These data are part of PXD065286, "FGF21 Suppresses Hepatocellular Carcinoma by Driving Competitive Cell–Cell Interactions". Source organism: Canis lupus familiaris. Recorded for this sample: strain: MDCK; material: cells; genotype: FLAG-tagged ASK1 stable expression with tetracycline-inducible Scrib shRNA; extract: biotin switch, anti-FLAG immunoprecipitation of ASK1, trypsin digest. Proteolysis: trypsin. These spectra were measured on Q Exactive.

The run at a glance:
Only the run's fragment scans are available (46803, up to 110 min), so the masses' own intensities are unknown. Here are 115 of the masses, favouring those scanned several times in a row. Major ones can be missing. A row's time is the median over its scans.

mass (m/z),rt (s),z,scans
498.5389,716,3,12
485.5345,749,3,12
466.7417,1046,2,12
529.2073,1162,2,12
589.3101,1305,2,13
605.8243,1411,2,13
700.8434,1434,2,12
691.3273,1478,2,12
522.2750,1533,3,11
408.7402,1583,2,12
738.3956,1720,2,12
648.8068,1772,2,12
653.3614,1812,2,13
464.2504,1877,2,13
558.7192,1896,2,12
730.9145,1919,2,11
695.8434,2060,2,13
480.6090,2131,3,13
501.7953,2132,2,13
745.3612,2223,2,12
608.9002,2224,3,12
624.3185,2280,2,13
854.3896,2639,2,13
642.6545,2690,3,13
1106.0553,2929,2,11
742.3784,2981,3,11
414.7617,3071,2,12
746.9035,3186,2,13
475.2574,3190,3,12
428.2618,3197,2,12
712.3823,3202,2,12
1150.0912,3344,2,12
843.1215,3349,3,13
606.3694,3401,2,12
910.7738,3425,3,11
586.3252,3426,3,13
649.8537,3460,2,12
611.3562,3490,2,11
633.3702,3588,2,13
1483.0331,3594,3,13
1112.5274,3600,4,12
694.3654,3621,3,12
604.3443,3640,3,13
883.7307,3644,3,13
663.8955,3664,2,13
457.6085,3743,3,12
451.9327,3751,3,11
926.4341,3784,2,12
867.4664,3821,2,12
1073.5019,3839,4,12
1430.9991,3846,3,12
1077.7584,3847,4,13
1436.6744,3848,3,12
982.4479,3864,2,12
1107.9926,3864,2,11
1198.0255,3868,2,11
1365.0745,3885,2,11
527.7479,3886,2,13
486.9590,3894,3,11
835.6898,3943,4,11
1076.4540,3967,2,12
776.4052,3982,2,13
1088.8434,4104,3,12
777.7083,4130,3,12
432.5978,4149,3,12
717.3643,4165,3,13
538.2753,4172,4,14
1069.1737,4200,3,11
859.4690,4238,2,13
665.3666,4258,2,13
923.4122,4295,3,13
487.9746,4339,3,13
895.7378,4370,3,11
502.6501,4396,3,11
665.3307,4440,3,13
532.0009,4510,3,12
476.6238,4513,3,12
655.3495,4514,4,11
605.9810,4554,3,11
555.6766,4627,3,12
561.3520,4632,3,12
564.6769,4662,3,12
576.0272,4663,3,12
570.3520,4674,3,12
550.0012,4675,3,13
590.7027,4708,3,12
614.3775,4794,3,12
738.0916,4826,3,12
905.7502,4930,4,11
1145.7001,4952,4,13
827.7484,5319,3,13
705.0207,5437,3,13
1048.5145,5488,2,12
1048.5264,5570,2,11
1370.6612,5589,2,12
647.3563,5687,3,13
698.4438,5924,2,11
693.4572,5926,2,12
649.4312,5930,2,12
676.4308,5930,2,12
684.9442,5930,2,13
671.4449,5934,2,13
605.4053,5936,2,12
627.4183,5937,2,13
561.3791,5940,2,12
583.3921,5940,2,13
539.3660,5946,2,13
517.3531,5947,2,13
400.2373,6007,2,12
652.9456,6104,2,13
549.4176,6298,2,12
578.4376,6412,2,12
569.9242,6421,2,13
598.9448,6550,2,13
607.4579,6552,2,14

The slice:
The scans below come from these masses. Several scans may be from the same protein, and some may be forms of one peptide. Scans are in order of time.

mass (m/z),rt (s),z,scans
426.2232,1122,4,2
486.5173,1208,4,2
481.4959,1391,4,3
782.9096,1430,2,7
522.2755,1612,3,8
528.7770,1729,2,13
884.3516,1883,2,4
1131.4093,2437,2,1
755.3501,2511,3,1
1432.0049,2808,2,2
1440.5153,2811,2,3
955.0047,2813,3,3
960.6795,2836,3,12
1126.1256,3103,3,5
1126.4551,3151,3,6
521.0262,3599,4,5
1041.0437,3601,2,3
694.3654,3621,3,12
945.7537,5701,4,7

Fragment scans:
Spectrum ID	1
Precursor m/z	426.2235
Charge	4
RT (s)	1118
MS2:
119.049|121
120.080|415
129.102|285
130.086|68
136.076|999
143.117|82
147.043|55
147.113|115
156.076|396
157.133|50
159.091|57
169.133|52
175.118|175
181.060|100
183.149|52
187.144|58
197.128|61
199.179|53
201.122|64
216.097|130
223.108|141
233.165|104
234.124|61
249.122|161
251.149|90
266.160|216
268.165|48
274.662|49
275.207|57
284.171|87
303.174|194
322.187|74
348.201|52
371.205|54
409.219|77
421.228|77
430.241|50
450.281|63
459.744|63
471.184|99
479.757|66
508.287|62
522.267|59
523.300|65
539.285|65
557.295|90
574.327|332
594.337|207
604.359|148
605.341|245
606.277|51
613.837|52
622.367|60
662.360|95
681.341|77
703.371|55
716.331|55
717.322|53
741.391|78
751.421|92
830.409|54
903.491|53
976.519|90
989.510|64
What it could be:
1. YSQPLHEEIALHKH (confidence 0.99)
From: mitogen-activated protein kinase kinase kinase (MAP3K5, A0A8C0RVK6)
Peak labels: 136.076 imm. Y, 156.076 y1, 605.341 y5, 266.160 y2-H2O, 303.174 y5(2+), 223.108 a2, 662.360 y11(2+), 557.295 y9(2+), 976.519 y8, 284.171 y2, 421.228 y3, 322.187 internal-ALH, 479.757 y8-H2O(2+), 450.281 internal-ALHK, 348.201 internal-PLH, 613.837 y10(2+)

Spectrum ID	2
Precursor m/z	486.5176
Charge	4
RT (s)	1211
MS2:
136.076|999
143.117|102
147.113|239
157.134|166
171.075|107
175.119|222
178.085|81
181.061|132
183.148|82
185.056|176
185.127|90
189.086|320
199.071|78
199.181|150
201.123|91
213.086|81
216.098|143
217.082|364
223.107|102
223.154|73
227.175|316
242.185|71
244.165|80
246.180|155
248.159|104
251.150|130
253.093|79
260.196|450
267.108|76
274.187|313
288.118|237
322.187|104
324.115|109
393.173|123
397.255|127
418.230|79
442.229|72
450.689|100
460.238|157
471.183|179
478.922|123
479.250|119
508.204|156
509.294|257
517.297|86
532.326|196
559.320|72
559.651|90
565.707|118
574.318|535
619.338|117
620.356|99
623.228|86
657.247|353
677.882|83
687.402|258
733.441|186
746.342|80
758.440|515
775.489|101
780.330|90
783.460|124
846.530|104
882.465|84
Compared with scan 1, this peptide measures about 241.18 Da heavier. Moved by the same mass, divided by the ion's charge: scan 1's y1 to 397.255 (y3 here), y5 to 846.530 (y7 here), y9(2+) to 677.882 (y11(2+) here).
What it could be:
1. YSQPLHEEIALHKHLK (confidence 0.90)
From: mitogen-activated protein kinase kinase kinase (MAP3K5, A0A8C0RVK6)
Peak labels: 136.076 imm. Y, 260.196 y2, 147.113 y1, 397.255 y3, 322.187 internal-ALH, 846.530 y7, 223.107 a2, 775.489 y6, 677.882 y11(2+), 242.185 y2-H2O

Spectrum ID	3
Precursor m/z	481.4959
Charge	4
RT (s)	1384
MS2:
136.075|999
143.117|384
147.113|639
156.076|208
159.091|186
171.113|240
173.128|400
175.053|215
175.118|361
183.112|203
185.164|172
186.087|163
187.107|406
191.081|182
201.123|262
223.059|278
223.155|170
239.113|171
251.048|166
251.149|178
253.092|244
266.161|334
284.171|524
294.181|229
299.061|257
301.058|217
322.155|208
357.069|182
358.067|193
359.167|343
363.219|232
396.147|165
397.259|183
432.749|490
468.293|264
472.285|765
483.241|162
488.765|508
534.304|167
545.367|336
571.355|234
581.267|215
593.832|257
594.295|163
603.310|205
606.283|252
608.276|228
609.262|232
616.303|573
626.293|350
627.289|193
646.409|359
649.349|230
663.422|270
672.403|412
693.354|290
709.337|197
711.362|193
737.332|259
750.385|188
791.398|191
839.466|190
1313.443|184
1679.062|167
What it could be:
1. DSRYSQPLHEEIALHK (confidence 0.90)
From: mitogen-activated protein kinase kinase kinase (MAP3K5, A0A8C0RVK6)
Peak labels: 136.075 imm. Y, 147.113 y1, 284.171 y2, 488.765 y8(2+), 359.167 b3, 266.161 y2-H2O, 468.293 y4, 593.832 y10(2+), 606.283 internal-PLHEE, 609.262 b5, 649.349 y11-NH3(2+), 581.267 a5, 839.466 y7, 397.259 y3

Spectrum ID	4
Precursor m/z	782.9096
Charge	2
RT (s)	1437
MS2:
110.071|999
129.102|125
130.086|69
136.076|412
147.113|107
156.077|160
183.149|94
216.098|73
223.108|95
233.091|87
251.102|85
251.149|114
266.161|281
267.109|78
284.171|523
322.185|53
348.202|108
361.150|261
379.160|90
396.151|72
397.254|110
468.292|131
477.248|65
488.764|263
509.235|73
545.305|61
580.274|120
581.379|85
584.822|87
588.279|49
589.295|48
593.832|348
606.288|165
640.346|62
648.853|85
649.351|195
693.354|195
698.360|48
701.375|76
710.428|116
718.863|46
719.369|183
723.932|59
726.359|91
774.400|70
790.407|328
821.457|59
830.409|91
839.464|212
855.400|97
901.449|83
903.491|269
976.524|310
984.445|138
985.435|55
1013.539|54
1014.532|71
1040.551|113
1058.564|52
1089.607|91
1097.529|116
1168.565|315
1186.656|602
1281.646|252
Relative to scan 1, this peptide measures about 137.06 Da lighter. Moved by the same mass, divided by the ion's charge: that scan's y2 to 147.113 (y1 here), y3 to 284.171 (y2 here), y5 to 468.292 (y4 here), y8 to 839.464 (y7 here), y9(2+) to 488.764 (y8(2+) here).
What it could be:
1. YSQPLHEEIALHK (confidence 0.99)
From: mitogen-activated protein kinase kinase kinase (MAP3K5, A0A8C0RVK6)
Peak labels: 110.071 imm. H, 1186.656 y10, 284.171 y2, 136.076 imm. Y, 593.832 y10(2+), 1168.565 b10, 976.524 y8, 266.161 y2-H2O, 488.764 y8(2+), 361.150 b3-H2O, 1281.646 b11, 839.464 y7, 649.351 y11-NH3(2+), 719.369 internal-PLHEEI, 606.288 internal-PLHEE, 984.445 b8, 468.292 y4, 129.102 y1-H2O, 710.428 y6, 1097.529 b9, 251.149 internal-LH, 397.254 y3, 348.202 internal-PLH, 147.113 y1, 855.400 b7, 223.108 a2, 726.359 b6, 1089.607 y9, 379.160 b3, 584.822 y10-H2O(2+), 233.091 b2-H2O, 581.379 y5, 648.853 y11-H2O(2+), 251.102 b2, 267.109 internal-HE, 701.375 y12(2+), 216.098 internal-SQ, 509.235 internal-LHEE, 396.151 internal-HEE, 774.400 prec-NH3(2+), 130.086 y1-NH3, 477.248 internal-PLHE, 545.305 y9(2+), 821.457 y7-H2O, 322.185 internal-ALH, 698.360 a6, 589.295 b5

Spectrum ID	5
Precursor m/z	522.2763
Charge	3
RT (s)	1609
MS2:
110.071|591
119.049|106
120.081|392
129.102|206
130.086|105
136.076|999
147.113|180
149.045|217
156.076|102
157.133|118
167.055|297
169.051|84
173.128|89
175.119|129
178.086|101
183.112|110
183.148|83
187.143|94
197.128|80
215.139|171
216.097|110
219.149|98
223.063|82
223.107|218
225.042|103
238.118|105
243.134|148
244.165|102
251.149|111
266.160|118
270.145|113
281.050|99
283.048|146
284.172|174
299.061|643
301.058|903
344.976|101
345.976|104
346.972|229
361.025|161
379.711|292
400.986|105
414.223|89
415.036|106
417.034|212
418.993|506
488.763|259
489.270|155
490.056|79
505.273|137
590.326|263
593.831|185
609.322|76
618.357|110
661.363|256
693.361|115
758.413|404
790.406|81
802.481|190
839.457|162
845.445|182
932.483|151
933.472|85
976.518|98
The same neutral mass as scan 4, at another charge, but 3 min later. Recurring here: scan 4's y1, y2, y7, y8, y8(2+) and y10(2+).
What it could be:
1. YSQPLHEEIALHK (confidence 0.90)
From: mitogen-activated protein kinase kinase kinase (MAP3K5, A0A8C0RVK6)
Peak labels: 136.076 imm. Y, 110.071 imm. H, 488.763 y8(2+), 223.107 a2, 129.102 y1-H2O, 593.831 y10(2+), 147.113 y1, 284.172 y2, 839.457 y7, 266.160 y2-H2O, 130.086 y1-NH3, 976.518 y8

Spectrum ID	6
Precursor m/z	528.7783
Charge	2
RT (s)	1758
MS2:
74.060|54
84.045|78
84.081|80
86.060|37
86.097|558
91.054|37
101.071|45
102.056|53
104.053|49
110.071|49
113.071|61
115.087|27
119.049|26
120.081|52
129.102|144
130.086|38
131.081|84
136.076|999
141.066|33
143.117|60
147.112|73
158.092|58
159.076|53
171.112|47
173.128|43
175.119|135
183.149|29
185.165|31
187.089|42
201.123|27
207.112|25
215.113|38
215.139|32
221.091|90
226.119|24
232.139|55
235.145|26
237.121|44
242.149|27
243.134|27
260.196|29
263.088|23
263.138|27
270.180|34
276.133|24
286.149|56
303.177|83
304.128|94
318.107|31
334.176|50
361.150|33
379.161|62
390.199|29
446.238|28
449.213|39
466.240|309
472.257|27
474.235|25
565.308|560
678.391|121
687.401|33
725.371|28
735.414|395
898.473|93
What it could be:
1. GTYGIVYAGR (confidence 0.99)
From: mitogen-activated protein kinase kinase kinase (MAP3K5, A0A8C0RVK6)
Peak labels: 136.076 imm. Y, 565.308 y5, 86.097 imm. L/I, 735.414 y7, 466.240 y4, 175.119 y1, 678.391 y6, 304.128 b3-H2O, 898.473 y8, 221.091 internal-YG, 131.081 a2, 303.177 y3, 379.161 b4, 143.117 internal-GI-CO, 158.092 y1-NH3, 286.149 y3-NH3, 232.139 y2, 74.060 imm. T, 159.076 b2, 334.176 internal-YGI, 171.112 internal-GI, 449.213 y4-NH3, 215.113 y2-NH3, 270.180 internal-GIV, 361.150 b4-H2O, 141.066 b2-H2O, 263.138 internal-VY, 235.145 internal-VY-CO, 474.235 b5-H2O

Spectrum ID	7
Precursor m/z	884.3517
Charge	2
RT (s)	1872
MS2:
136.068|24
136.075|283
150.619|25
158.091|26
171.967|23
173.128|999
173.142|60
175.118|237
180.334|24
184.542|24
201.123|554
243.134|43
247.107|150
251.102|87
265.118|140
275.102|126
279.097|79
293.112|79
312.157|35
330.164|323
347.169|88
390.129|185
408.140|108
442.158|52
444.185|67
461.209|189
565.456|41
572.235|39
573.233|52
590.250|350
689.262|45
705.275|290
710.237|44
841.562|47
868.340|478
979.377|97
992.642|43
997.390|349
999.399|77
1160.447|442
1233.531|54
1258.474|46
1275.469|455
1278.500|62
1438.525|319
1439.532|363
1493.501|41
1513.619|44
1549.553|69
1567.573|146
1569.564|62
What it could be:
1. SLEYDYEYDENGDR (confidence 0.99)
From: mitogen-activated protein kinase kinase kinase (MAP3K5, A0A8C0RVK6)
Peak labels: 173.128 a2, 201.123 b2, 868.340 y7, 1275.469 y10, 1160.447 y9, 1439.532 y11+i, 590.250 y5, 997.390 y8, 330.164 b3, 1438.525 y11, 705.275 y6, 136.075 imm. Y, 175.118 y1, 461.209 y4, 390.129 internal-EYD-H2O, 1567.573 y12, 265.118 internal-EY-CO, 275.102 internal-EY-H2O, 408.140 internal-EYD, 979.377 y8-H2O, 347.169 y3, 251.102 internal-YD-CO, 279.097 internal-YD, 293.112 internal-EY, 1549.553 y12-H2O, 444.185 y4-NH3, 442.158 internal-YDY, 243.134 internal-LE, 572.235 y5-H2O, 312.157 b3-H2O, 158.091 y1-NH3

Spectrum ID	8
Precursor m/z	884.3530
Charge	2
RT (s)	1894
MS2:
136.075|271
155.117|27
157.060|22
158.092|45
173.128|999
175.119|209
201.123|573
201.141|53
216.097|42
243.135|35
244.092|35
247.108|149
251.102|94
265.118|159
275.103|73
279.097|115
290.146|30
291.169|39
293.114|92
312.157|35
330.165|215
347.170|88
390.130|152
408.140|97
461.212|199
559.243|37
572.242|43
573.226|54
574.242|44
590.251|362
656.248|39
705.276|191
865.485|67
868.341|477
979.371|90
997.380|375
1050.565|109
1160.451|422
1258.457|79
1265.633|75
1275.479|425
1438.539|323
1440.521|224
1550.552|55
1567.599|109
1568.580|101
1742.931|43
The same precursor as scan 7 and at about the same time. Shared peaks include scan 7's y5, y6, y7, y8, y9, y10, y11 and y12.
What it could be:
1. SLEYDYEYDENGDR (confidence 0.99)
From: mitogen-activated protein kinase kinase kinase (MAP3K5, A0A8C0RVK6)
Peak labels: 173.128 a2, 201.123 b2, 868.341 y7, 1275.479 y10, 1160.451 y9, 997.380 y8, 590.251 y5, 1438.539 y11, 136.075 imm. Y, 330.165 b3, 175.119 y1, 461.212 y4, 705.276 y6, 265.118 internal-EY-CO, 390.130 internal-EYD-H2O, 279.097 internal-YD, 1567.599 y12, 408.140 internal-EYD, 251.102 internal-YD-CO, 293.114 internal-EY, 979.371 y8-H2O, 347.170 y3, 1258.457 y10-NH3, 275.103 internal-EY-H2O, 1550.552 y12-NH3, 573.226 y5-NH3, 158.092 y1-NH3, 572.242 y5-H2O, 216.097 internal-EN-CO, 244.092 internal-EN, 243.135 internal-LE, 312.157 b3-H2O, 290.146 y2

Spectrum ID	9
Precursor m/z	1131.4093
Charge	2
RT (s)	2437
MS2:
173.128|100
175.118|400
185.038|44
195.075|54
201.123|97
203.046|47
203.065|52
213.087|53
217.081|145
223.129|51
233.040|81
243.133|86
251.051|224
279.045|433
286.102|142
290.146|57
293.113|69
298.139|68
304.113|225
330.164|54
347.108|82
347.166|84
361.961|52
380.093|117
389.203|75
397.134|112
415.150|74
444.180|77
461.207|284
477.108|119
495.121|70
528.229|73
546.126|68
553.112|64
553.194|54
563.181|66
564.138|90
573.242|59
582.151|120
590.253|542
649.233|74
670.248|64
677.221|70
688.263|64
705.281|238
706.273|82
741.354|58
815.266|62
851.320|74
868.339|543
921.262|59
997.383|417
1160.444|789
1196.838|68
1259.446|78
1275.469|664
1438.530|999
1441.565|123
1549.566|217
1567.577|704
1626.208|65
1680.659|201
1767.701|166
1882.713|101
Relative to scan 8, the neutral mass is about 494.11 Da heavier. Shared peaks include that scan's y5, y6, y7, y8, y9, y10, y11 and y12.
What it could be:
1. C[+45.9877]ETDSLEYDYEYDENGDR (confidence 0.90)
From: mitogen-activated protein kinase kinase kinase (MAP3K5, A0A8C0RVK6)
Peak labels: 1438.530 y11, 1160.444 y9, 1567.577 y12, 1275.469 y10, 868.339 y7, 590.253 y5, 279.045 b2, 997.383 y8, 175.118 y1, 461.207 y4, 705.281 y6, 304.113 internal-TDS, 251.051 a2, 1549.566 y12-H2O, 1680.659 y13, 1767.701 y14, 217.081 internal-TD, 286.102 internal-TDS-H2O, 582.151 b5, 477.108 b4-H2O, 380.093 b3, 1882.713 y15, 173.128 internal-SL-CO, 201.123 internal-SL, 564.138 b5-H2O, 243.133 internal-LE, 347.166 y3, 444.180 y4-NH3, 851.320 y7-NH3, 495.121 b4, 677.221 b6-H2O, 293.113 internal-EY, 290.146 y2, 330.164 internal-SLE, 203.065 internal-DS

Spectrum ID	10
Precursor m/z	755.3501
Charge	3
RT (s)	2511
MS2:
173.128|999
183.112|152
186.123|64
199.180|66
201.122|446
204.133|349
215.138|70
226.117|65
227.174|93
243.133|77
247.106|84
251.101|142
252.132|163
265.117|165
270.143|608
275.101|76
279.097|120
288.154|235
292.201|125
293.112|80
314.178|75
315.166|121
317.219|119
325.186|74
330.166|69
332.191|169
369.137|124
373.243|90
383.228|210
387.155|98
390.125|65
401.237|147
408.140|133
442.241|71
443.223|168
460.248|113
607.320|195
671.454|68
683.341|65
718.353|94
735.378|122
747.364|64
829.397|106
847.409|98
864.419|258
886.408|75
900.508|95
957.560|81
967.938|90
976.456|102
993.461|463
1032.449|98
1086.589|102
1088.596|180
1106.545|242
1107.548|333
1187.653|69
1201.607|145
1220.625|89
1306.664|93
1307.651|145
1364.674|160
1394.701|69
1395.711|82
Compared with scan 8, this peptide measures about 496.34 Da heavier. Recurring here: scan 8's b2 and b3. Shifted by that mass: scan 8's y1 to 671.454 (y6 here), y5 to 1086.589 (y10 here), y6 to 1201.607 (y11 here), y7 to 1364.674 (y12 here).
What it could be:
1. SLEYDYEYDENGDRVVLGK (confidence 0.99)
From: mitogen-activated protein kinase kinase kinase (MAP3K5, A0A8C0RVK6)
Peak labels: 173.128 a2, 201.122 b2, 204.133 y2, 1364.674 y12, 183.112 b2-H2O, 1201.607 y11, 408.140 internal-EYD, 317.219 y3, 1086.589 y10, 1032.449 y17(2+), 967.938 y16(2+), 886.408 y15(2+), 330.166 b3, 671.454 y6, 390.125 internal-EYD-H2O, 186.123 y2-H2O, 747.364 y13(2+)

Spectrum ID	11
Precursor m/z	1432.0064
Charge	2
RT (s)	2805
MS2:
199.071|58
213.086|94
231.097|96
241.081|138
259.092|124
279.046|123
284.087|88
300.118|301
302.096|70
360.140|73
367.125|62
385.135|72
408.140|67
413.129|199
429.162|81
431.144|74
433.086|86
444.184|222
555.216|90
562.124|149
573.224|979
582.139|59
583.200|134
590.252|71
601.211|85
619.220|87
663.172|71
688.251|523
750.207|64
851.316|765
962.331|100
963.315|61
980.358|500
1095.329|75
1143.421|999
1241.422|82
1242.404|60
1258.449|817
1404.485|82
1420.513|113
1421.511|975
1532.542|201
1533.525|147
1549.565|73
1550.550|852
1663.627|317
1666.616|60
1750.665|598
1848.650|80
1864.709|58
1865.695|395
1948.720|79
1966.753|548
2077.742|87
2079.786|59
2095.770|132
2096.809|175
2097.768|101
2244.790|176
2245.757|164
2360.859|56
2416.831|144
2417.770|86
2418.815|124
What it could be:
1. STEEGDC[+45.9877]ETDSLEYDYEYDEN[-17.0265]GDR (confidence 0.35)
2. anything else (confidence 0.65)
From: mitogen-activated protein kinase kinase kinase (MAP3K5, A0A8C0RVK6), if the peptide is right
Peak labels: 1143.421 y9, 573.224 y5, 1421.511 y11, 1550.550 y12, 1258.449 y10, 851.316 y7, 1750.665 y14, 1966.753 y16, 688.251 y6, 980.358 y8, 1865.695 y15, 1663.627 y13, 300.118 b3-H2O, 444.184 y4, 1532.542 y12-H2O, 2244.790 y18, 1533.525 y12-NH3, 2416.831 y20, 241.081 internal-EE-H2O, 2095.770 y17, 259.092 internal-EE, 279.046 internal-C[+45.9877]E, 231.097 internal-TE, 213.086 internal-TE-H2O, 555.216 y5-H2O, 284.087 internal-EN[-17.0265]G, 619.220 b6, 601.211 b6-H2O, 1404.485 y11-NH3, 1241.422 y10-NH3, 429.162 b4-H2O, 1848.650 y15-NH3, 1948.720 y16-H2O, 1095.329 b10-H2O, 431.144 internal-EEGD, 360.140 internal-TEE, 302.096 internal-EGD, 408.140 internal-EYD, 750.207 b7-H2O

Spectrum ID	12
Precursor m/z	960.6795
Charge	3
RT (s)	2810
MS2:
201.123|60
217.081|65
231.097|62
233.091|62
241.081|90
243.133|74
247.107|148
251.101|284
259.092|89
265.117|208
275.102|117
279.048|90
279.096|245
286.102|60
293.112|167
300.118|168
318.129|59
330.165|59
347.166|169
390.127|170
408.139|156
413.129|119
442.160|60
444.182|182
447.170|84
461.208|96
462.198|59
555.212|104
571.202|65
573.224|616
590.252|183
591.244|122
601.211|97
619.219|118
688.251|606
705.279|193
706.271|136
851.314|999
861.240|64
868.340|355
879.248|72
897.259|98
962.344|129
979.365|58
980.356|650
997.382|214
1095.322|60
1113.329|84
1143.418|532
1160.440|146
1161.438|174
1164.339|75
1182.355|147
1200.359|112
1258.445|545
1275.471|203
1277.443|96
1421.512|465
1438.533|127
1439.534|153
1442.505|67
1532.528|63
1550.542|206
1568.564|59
Against scan 9, this peptide measures about 618.21 Da heavier. Shared peaks include scan 9's y4, y5, y6, y7, y8, y9, y10 and y11. Moved by the same mass: that scan's b2 to 897.259 (b8 here), b4 to 1113.329 (b10 here), b5 to 1200.359 (b11 here).
What it could be:
1. STEEGDC[+45.9877]ETDSLEYDYEYDENGDR (confidence 0.90)
From: mitogen-activated protein kinase kinase kinase (MAP3K5, A0A8C0RVK6)
Peak labels: 851.314 y7-NH3, 980.356 y8-NH3, 573.224 y5-NH3, 688.251 y6-NH3, 1258.445 y10-NH3, 1143.418 y9-NH3, 1421.512 y11-NH3, 868.340 y7, 251.101 internal-YD-CO, 279.096 internal-YD, 997.382 y8, 265.117 internal-EY-CO, 1550.542 y12-NH3, 1275.471 y10, 705.279 y6, 590.252 y5, 444.182 y4-NH3, 1161.438 y9+i, 390.127 internal-EYD-H2O, 347.166 y3, 300.118 b3-H2O, 293.112 internal-EY, 408.139 internal-EYD, 1439.534 y11+i, 1182.355 b11-H2O, 1160.440 y9, 1438.533 y11, 619.219 b6, 275.102 internal-EY-H2O, 1200.359 b11, 897.259 b8, 601.211 b6-H2O, 461.208 y4, 241.081 internal-EE-H2O, 279.048 internal-C[+45.9877]E, 259.092 internal-EE, 1113.329 b10, 447.170 b4, 243.133 internal-LE, 879.248 b8-H2O, 217.081 internal-TD, 571.202 internal-EYDY, 231.097 internal-TE, 442.160 internal-YDY, 201.123 internal-SL, 1095.322 b10-H2O, 330.165 internal-SLE, 318.129 b3, 979.365 y8-H2O

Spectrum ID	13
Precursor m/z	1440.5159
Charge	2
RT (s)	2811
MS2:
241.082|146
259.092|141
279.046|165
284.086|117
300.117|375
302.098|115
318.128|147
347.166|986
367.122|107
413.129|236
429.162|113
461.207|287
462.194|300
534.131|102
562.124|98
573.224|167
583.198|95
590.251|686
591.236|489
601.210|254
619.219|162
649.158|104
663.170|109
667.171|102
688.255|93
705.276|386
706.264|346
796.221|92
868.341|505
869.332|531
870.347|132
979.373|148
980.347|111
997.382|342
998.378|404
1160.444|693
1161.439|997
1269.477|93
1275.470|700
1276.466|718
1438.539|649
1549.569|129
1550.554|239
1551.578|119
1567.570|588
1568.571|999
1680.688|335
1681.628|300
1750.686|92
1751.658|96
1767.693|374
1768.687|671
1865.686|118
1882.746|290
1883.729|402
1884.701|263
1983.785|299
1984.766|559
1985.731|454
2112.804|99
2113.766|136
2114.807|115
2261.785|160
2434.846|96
Same neutral mass as scan 12, in a different charge state and at about the same time. Recurring here: scan 12's y4, y5, y6, y7, y8, y9, y10 and y11.
What it could be:
1. STEEGDC[+45.9877]ETDSLEYDYEYDENGDR (confidence 0.90)
From: mitogen-activated protein kinase kinase kinase (MAP3K5, A0A8C0RVK6)
Peak labels: 1568.571 y12+i, 1161.439 y9+i, 347.166 y3, 1276.466 y10+i, 1275.470 y10, 1160.444 y9, 590.251 y5, 1768.687 y14+i, 1438.539 y11, 1567.570 y12, 868.341 y7, 998.378 y8+i, 705.276 y6, 300.117 b3-H2O, 1767.693 y14, 997.382 y8, 461.207 y4, 601.210 b6-H2O, 1550.554 y12-NH3, 573.224 y5-NH3, 279.046 internal-C[+45.9877]E, 619.219 b6, 2261.785 y18, 979.373 y8-H2O, 318.128 b3, 241.082 internal-EE-H2O, 259.092 internal-EE, 1549.569 y12-H2O, 1865.686 y15-NH3, 284.086 internal-EGD-H2O, 302.098 internal-EGD, 429.162 b4-H2O, 980.347 y8-NH3, 2112.804 y17, 688.255 y6-NH3

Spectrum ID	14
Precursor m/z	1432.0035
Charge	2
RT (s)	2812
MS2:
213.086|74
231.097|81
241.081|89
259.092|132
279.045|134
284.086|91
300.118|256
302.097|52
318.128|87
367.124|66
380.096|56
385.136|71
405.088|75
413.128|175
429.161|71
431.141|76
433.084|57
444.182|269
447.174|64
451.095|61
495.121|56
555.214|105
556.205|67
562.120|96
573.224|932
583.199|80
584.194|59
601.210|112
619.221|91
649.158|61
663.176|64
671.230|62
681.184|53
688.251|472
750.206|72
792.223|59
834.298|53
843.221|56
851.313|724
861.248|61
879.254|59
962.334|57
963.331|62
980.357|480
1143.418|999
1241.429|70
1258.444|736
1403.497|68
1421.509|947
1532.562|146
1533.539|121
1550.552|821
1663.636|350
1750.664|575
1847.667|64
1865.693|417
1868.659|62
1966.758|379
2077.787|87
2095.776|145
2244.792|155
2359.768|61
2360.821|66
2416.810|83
What it could be:
1. STEEGDC[+45.9877]ETDSLEYDYEYDEN[-17.0265]GDR (confidence 0.35)
2. anything else (confidence 0.65)
From: mitogen-activated protein kinase kinase kinase (MAP3K5, A0A8C0RVK6), if the peptide is right
Peak labels: 1143.418 y9, 1421.509 y11, 573.224 y5, 1550.552 y12, 1258.444 y10, 851.313 y7, 1750.664 y14, 980.357 y8, 688.251 y6, 1865.693 y15, 1663.636 y13, 444.182 y4, 300.118 b3-H2O, 2244.792 y18, 2095.776 y17, 279.045 internal-C[+45.9877]E, 259.092 internal-EE, 601.210 b6-H2O, 555.214 y5-H2O, 284.086 internal-EN[-17.0265]G, 619.221 b6, 241.081 internal-EE-H2O, 318.128 b3, 2077.787 y17-H2O, 2416.810 y20, 231.097 internal-TE, 431.141 internal-EEGD, 213.086 internal-TE-H2O, 750.206 b7-H2O, 429.161 b4-H2O, 1241.429 y10-NH3, 1403.497 y11-H2O, 1847.667 y15-H2O, 447.174 b4, 963.331 y8-NH3, 671.230 y6-NH3, 451.095 internal-EGDC[+45.9877], 879.254 b8-H2O, 495.121 internal-DC[+45.9877]ET, 380.096 internal-C[+45.9877]ET, 302.097 internal-EGD

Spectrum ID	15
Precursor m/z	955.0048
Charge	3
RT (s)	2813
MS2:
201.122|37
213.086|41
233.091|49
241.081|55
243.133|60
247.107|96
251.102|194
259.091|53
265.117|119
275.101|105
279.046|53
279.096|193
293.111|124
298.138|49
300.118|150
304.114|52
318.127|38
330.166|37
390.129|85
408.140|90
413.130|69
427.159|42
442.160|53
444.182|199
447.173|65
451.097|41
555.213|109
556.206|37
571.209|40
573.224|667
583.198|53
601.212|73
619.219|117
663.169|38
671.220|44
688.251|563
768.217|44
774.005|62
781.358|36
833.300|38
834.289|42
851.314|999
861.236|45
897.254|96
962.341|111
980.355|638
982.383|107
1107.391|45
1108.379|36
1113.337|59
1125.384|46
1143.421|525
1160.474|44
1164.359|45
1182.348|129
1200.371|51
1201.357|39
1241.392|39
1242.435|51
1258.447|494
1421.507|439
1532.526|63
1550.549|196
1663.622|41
What it could be:
1. STEEGDC[+45.9877]ETDSLEYDYEYDEN[-17.0265]GDR (confidence 0.35)
2. anything else (confidence 0.65)
From: mitogen-activated protein kinase kinase kinase (MAP3K5, A0A8C0RVK6), if the peptide is right
Peak labels: 851.314 y7, 573.224 y5, 980.355 y8, 688.251 y6, 1143.421 y9, 1258.447 y10, 1421.507 y11, 444.182 y4, 1550.549 y12, 251.102 internal-YD-CO, 279.096 internal-YD, 300.118 b3-H2O, 1182.348 b11-H2O, 293.111 internal-EY, 265.117 internal-EY-CO, 619.219 b6, 962.341 y8-H2O, 555.213 y5-H2O, 275.101 internal-EY-H2O, 897.254 b8, 408.140 internal-EYD, 390.129 internal-EYD-H2O, 601.212 b6-H2O, 447.173 b4, 243.133 internal-LE, 1113.337 b10, 241.081 internal-EE-H2O, 259.091 internal-EE, 279.046 internal-C[+45.9877]E, 442.160 internal-YDY, 304.114 internal-TDS, 1200.371 b11, 768.217 b7, 671.220 y6-NH3, 427.159 y4-NH3, 834.289 y7-NH3, 451.097 internal-EGDC[+45.9877], 1663.622 y13, 318.127 b3, 833.300 y7-H2O, 330.166 internal-SLE, 201.122 internal-SL

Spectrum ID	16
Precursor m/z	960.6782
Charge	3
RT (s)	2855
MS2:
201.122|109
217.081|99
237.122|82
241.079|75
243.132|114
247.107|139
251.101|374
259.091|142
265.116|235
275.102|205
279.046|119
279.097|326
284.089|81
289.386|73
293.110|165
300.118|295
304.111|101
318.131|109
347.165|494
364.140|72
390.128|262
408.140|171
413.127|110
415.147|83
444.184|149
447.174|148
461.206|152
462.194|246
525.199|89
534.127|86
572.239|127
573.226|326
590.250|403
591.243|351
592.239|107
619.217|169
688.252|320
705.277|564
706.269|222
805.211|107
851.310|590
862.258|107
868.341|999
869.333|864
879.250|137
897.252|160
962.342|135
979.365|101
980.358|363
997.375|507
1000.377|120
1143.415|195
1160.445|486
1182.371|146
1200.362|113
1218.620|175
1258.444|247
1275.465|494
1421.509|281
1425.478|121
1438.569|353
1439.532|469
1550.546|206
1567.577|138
Same precursor as scan 12. Recurring here: that scan's y3, y4, y5, y6, y7, y8, y9 and y10.
What it could be:
1. STEEGDC[+45.9877]ETDSLEYDYEYDENGDR (confidence 0.90)
From: mitogen-activated protein kinase kinase kinase (MAP3K5, A0A8C0RVK6)
Peak labels: 868.341 y7, 851.310 y7-NH3, 705.277 y6, 997.375 y8, 1275.465 y10, 347.165 y3, 1160.445 y9, 590.250 y5, 251.101 internal-YD-CO, 980.358 y8-NH3, 279.097 internal-YD, 573.226 y5-NH3, 688.252 y6-NH3, 300.118 b3-H2O, 1421.509 y11-NH3, 390.128 internal-EYD-H2O, 1258.444 y10-NH3, 265.116 internal-EY-CO, 1550.546 y12-NH3, 275.102 internal-EY-H2O, 1143.415 y9-NH3, 408.140 internal-EYD, 619.217 b6, 293.110 internal-EY, 897.252 b8, 461.206 y4, 444.184 y4-NH3, 447.174 b4, 259.091 internal-EE, 1567.577 y12, 879.250 b8-H2O, 572.239 y5-H2O, 279.046 internal-C[+45.9877]E, 243.132 internal-LE, 1200.362 b11, 201.122 internal-SL, 318.131 b3, 979.365 y8-H2O, 304.111 internal-TDS, 217.081 internal-TD, 241.079 internal-EE-H2O

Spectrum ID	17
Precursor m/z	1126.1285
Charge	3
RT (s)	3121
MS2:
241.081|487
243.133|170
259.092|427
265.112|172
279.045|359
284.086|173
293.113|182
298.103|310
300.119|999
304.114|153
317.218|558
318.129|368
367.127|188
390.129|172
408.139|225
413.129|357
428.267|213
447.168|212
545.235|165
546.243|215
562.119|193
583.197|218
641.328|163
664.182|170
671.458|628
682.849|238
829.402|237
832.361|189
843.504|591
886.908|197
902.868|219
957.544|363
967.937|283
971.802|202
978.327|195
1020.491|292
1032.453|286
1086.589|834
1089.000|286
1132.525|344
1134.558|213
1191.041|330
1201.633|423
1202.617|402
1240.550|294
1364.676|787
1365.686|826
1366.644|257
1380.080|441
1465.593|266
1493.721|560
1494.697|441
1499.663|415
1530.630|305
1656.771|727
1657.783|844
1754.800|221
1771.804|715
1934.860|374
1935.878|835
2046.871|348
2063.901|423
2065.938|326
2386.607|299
Compared with scan 13, the neutral mass is about 496.35 Da heavier. Shared peaks include that scan's b3. Moved by the same mass: that scan's y3 to 843.504 (y8 here), y4 to 957.544 (y9 here), y5 to 1086.589 (y10 here), y6 to 1201.633 (y11 here), y7 to 1364.676 (y12 here).
What it could be:
1. STEEGDC[+45.9877]ETDSLEYDYEYDENGDRVVLGK (confidence 0.90)
From: mitogen-activated protein kinase kinase kinase (MAP3K5, A0A8C0RVK6)
Peak labels: 300.119 b3-H2O, 1657.783 y14+i, 1935.878 y16+i, 1086.589 y10, 1365.686 y12+i, 1364.676 y12, 1656.771 y14, 1771.804 y15, 671.458 y6, 843.504 y8, 1493.721 y13, 317.218 y3, 241.081 internal-EE-H2O, 259.092 internal-EE, 2063.901 y17, 1201.633 y11, 1934.860 y16, 318.129 b3, 957.544 y9, 279.045 internal-C[+45.9877]E, 2046.871 y17-NH3, 1132.525 y19(2+), 1240.550 y21(2+), 1032.453 y17(2+), 1089.000 y18(2+), 967.937 y16(2+), 1465.593 y25(2+), 682.849 y12(2+), 408.139 internal-EYD, 1754.800 y15-NH3, 447.168 b4, 293.113 internal-EY, 390.129 internal-EYD-H2O, 243.133 internal-LE, 304.114 internal-TDS

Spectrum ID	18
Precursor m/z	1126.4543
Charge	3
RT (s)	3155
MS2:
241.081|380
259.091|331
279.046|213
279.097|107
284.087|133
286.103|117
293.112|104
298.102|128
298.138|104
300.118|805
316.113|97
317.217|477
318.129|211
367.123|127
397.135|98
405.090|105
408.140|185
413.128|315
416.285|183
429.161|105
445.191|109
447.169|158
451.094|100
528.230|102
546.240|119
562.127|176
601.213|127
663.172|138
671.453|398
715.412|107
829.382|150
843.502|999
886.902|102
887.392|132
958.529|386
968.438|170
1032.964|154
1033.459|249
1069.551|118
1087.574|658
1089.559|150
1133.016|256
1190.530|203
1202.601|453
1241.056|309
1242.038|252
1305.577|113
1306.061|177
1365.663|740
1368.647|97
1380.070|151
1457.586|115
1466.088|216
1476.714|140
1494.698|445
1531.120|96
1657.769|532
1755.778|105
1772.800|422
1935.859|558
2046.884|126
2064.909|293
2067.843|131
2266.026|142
Against scan 17, this peptide measures about 0.98 Da heavier. The peaks in common include that scan's b3, b4, y3, y6 and y8. Shifted by that mass: scan 17's y9 to 958.529, y10 to 1087.574, y11 to 1202.601, y12 to 1365.663, y13 to 1494.698.
What it could be:
1. STEEGDC[+45.9877]ETDSLEYDYEYDEN[+0.9840]GDRVVLGK (confidence 0.90)
From: mitogen-activated protein kinase kinase kinase (MAP3K5, A0A8C0RVK6)
Peak labels: 843.502 y8, 300.118 b3-H2O, 1365.663 y12, 1087.574 y10, 1935.859 y16, 1657.769 y14, 317.217 y3, 1202.601 y11, 1494.698 y13, 1772.800 y15, 671.453 y6, 958.529 y9, 241.081 internal-EE-H2O, 259.091 internal-EE, 1241.056 y21(2+), 2064.909 y17, 1133.016 y19(2+), 1033.459 y17(2+)+i, 1466.088 y25(2+), 279.046 internal-C[+45.9877]E, 318.129 b3, 1190.530 y20(2+), 408.140 internal-EYD, 416.285 y4, 968.438 y16(2+), 447.169 b4, 1032.964 y17(2+), 1380.070 y23(2+), 829.382 y14(2+), 1476.714 y13-H2O, 298.102 internal-EEG-H2O, 601.213 b6-H2O, 2046.884 y17-H2O, 1069.551 y10-H2O, 1457.586 y25-NH3(2+), 1305.577 y22(2+), 445.191 internal-DSLE, 279.097 internal-YD, 1755.778 y15-NH3, 429.161 b4-H2O, 293.112 internal-EY, 886.902 y15(2+), 451.094 internal-EGDC[+45.9877], 316.113 internal-EEG

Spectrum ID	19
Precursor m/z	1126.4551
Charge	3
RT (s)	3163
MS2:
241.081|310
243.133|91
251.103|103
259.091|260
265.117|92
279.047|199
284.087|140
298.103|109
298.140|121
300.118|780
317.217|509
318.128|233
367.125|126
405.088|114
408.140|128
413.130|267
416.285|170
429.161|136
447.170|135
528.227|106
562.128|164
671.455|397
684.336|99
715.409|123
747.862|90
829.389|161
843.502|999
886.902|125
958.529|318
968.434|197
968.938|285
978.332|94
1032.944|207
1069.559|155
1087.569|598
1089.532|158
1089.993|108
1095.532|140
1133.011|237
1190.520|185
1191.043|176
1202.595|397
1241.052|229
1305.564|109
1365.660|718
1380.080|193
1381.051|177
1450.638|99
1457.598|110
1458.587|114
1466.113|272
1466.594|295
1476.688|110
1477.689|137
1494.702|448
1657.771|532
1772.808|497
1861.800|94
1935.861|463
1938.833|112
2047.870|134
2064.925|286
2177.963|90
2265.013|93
The same precursor as scan 18 and at about the same time. Recurring here: that scan's y16(2+), y17, y17(2+), y19(2+), y20(2+), y21(2+), y22(2+) and y23(2+).
What it could be:
1. STEEGDC[+45.9877]ETDSLEYDYEYDEN[+0.9840]GDRVVLGK (confidence 0.90)
From: mitogen-activated protein kinase kinase kinase (MAP3K5, A0A8C0RVK6)
Peak labels: 843.502 y8, 300.118 b3-H2O, 1365.660 y12, 1087.569 y10, 1657.771 y14, 317.217 y3, 1772.808 y15, 1935.861 y16, 1494.702 y13, 671.455 y6, 1202.595 y11, 958.529 y9, 241.081 internal-EE-H2O, 2064.925 y17, 968.938 y16(2+)+i, 259.091 internal-EE, 1133.011 y19(2+), 318.128 b3, 1241.052 y21(2+), 1032.944 y17(2+), 279.047 internal-C[+45.9877]E, 968.434 y16(2+), 1380.080 y23(2+), 1190.520 y20(2+), 416.285 y4, 829.389 y14(2+), 1069.559 y10-H2O, 1477.689 y13-NH3, 429.161 b4-H2O, 447.170 b4, 2047.870 y17-NH3, 408.140 internal-EYD, 886.902 y15(2+), 1476.688 y13-H2O, 1457.598 y25-NH3(2+), 1305.564 y22(2+), 2265.013 y19, 243.133 internal-LE, 2177.963 y18, 747.862 y13(2+)

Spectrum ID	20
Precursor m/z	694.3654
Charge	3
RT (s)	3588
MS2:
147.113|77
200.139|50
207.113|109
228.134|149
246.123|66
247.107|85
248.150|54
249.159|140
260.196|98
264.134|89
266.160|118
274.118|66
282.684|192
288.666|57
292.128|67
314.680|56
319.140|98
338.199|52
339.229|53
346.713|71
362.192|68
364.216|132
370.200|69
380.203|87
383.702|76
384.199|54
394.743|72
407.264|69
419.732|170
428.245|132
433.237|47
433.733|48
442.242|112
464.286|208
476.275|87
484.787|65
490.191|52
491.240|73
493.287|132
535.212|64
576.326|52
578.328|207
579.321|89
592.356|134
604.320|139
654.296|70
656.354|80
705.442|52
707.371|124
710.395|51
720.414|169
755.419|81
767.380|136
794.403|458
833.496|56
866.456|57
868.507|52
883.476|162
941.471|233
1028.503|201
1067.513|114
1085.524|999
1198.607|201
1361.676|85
What it could be:
1. HKNIVQYLGSFSENGFIK (confidence 0.99)
From: mitogen-activated protein kinase kinase kinase (MAP3K5, A0A8C0RVK6)
Peak labels: 1085.524 y10, 794.403 y7, 941.471 y8, 464.286 y4, 578.328 y5, 1028.503 y9, 1198.607 y11, 720.414 b6, 883.476 b7, 228.134 internal-NI, 592.356 b5, 493.287 b4, 707.371 y6, 266.160 b2, 1067.513 y10-H2O, 442.242 b7(2+), 319.140 internal-NGF, 260.196 y2, 264.134 internal-QY-CO, 380.203 b3, 1361.676 y12, 147.113 y1, 407.264 y3, 362.192 b3-H2O, 292.128 internal-QY, 866.456 b7-NH3, 248.150 b2-H2O, 200.139 internal-NI-CO, 433.733 b7-NH3(2+), 433.237 b7-H2O(2+)

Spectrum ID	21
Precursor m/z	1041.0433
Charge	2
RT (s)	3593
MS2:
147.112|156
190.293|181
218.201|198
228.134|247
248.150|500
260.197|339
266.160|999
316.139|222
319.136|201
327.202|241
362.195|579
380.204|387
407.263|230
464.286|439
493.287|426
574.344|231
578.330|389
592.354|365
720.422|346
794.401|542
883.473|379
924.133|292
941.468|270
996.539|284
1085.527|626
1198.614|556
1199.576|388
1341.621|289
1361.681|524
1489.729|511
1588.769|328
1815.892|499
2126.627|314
Same neutral mass as scan 20, in a different charge state and at about the same time. The peaks in common include scan 20's y3, y4, y5, y7, y8, y10, y11 and y12.
What it could be:
1. HKNIVQYLGSFSENGFIK (confidence 0.99)
From: mitogen-activated protein kinase kinase kinase (MAP3K5, A0A8C0RVK6)
Peak labels: 266.160 b2, 1085.527 y10, 362.195 b3-H2O, 1198.614 y11, 794.401 y7, 1361.681 y12, 1489.729 y13, 248.150 b2-H2O, 1815.892 y16, 464.286 y4, 493.287 b4, 578.330 y5, 380.204 b3, 883.473 b7, 592.354 b5, 720.422 b6, 260.197 y2, 1588.769 y14, 941.468 y8, 228.134 internal-NI, 327.202 internal-NIV, 574.344 b5-H2O, 407.263 y3, 147.112 y1

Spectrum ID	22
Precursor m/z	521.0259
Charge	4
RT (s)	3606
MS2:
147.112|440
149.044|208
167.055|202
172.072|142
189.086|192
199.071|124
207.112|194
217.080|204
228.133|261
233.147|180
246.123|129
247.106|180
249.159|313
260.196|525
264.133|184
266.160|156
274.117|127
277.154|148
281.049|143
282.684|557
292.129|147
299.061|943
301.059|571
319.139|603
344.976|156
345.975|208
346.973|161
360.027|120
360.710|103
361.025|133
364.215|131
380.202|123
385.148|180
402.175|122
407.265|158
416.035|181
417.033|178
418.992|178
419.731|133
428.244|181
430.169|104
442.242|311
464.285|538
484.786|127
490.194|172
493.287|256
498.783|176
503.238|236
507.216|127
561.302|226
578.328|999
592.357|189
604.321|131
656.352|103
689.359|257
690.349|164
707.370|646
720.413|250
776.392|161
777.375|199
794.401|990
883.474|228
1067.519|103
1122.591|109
Same neutral mass as scan 20, at another charge and at about the same time. The peaks in common include scan 20's b7(2+), y1, y2, y3, y4, y5, y6 and y7.
What it could be:
1. HKNIVQYLGSFSENGFIK (confidence 0.99)
From: mitogen-activated protein kinase kinase kinase (MAP3K5, A0A8C0RVK6)
Peak labels: 578.328 y5, 794.401 y7, 707.370 y6, 319.139 internal-NGF, 464.285 y4, 260.196 y2, 147.112 y1, 249.159 internal-YL-CO, 442.242 b7(2+), 228.133 internal-NI, 689.359 y6-H2O, 493.287 b4, 720.413 b6, 883.474 b7, 561.302 y5-NH3, 217.080 internal-SE, 777.375 y7-NH3, 189.086 internal-SE-CO, 592.357 b5, 264.133 internal-QY-CO, 498.783 b8(2+), 690.349 y6-NH3, 776.392 y7-H2O, 407.265 y3, 266.160 b2, 277.154 internal-YL, 292.129 internal-QY, 172.072 internal-NG, 199.071 internal-SE-H2O, 380.202 b3, 1122.591 b10-H2O, 360.710 b6(2+), 1067.519 y10-H2O

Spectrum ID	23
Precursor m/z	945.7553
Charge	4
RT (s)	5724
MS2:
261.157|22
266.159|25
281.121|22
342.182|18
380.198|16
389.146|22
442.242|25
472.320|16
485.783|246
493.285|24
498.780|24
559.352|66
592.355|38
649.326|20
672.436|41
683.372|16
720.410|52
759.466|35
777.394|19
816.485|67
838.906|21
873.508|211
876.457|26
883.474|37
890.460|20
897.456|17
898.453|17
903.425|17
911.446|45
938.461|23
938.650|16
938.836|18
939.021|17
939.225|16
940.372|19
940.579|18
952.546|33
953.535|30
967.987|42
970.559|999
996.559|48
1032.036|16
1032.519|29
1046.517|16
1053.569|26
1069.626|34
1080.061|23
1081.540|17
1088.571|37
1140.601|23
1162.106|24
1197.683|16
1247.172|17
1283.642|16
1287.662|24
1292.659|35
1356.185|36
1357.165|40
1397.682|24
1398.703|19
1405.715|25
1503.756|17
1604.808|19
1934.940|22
Relative to scan 22, the neutral mass is about 1698.92 Da heavier. Recurring here: that scan's b2, b3, b4, b5, b6, b7, b7(2+) and b8(2+).
What it could be:
1. HKNIVQYLGSFSENGFIKIFMEQVPGGSLSALLR (confidence 0.99)
From: mitogen-activated protein kinase kinase kinase (MAP3K5, A0A8C0RVK6)
Peak labels: 970.559 y10, 485.783 y10(2+), 873.508 y9, 816.485 y8, 559.352 y5, 720.410 b6, 996.559 b8, 911.446 b16(2+), 967.987 b17(2+), 672.436 y6, 592.355 b5, 883.474 b7, 1088.571 b19(2+), 1356.185 b23(2+), 759.466 y7, 1069.626 y11, 952.546 y10-H2O, 953.535 y10-NH3, 1053.569 b9, 1405.715 b24(2+), 266.159 b2, 442.242 b7(2+), 1287.662 b11, 1162.106 b20(2+), 498.780 b8(2+), 493.285 b4, 1140.601 b10, 1080.061 b19-NH3(2+), 261.157 internal-FI, 389.146 internal-MEQ, 1934.940 b17, 1604.808 y15, 1247.172 y23(2+), 1503.756 b13, 380.198 b3, 472.320 y4, 1197.683 y12, 1032.036 b18(2+), 1283.642 b22-NH3(2+)

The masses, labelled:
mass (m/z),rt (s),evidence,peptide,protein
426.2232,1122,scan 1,YSQPLHEEIALHKH,MAP3K5
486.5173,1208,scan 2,YSQPLHEEIALHKHLK,MAP3K5
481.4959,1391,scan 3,DSRYSQPLHEEIALHK,MAP3K5
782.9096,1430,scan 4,YSQPLHEEIALHK,MAP3K5
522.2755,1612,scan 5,YSQPLHEEIALHK,MAP3K5
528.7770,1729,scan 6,GTYGIVYAGR,MAP3K5
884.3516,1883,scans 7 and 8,SLEYDYEYDENGDR,MAP3K5
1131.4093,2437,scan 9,C[+45.9877]ETDSLEYDYEYDENGDR,MAP3K5
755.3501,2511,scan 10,SLEYDYEYDENGDRVVLGK,MAP3K5
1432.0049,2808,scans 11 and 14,STEEGDC[+45.9877]ETDSLEYDYEYDEN[-17.0265]GDR (only a guess),"MAP3K5, if the peptide is right"
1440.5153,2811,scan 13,STEEGDC[+45.9877]ETDSLEYDYEYDENGDR,MAP3K5
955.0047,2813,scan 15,STEEGDC[+45.9877]ETDSLEYDYEYDEN[-17.0265]GDR (only a guess),"MAP3K5, if the peptide is right"
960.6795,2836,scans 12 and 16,STEEGDC[+45.9877]ETDSLEYDYEYDENGDR,MAP3K5
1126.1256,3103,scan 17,STEEGDC[+45.9877]ETDSLEYDYEYDENGDRVVLGK,MAP3K5
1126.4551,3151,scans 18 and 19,STEEGDC[+45.9877]ETDSLEYDYEYDEN[+0.9840]GDRVVLGK,MAP3K5
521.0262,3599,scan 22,HKNIVQYLGSFSENGFIK,MAP3K5
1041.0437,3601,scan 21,HKNIVQYLGSFSENGFIK,MAP3K5
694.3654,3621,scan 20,HKNIVQYLGSFSENGFIK,MAP3K5
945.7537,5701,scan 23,HKNIVQYLGSFSENGFIKIFMEQVPGGSLSALLR,MAP3K5

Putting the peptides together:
- Scans 1, 2, 3, 4, 5, 6, 7, 8, 9, 10, 12, 13, 16, 17, 18, 19, 20, 21, 22 and 23: 12 peptides of mitogen-activated protein kinase kinase kinase (MAP3K5, A0A8C0RVK6). These scans cover residues 652-690 and 707-759 of its 1366 residues. Scans 11, 14 and 15 may belong here too.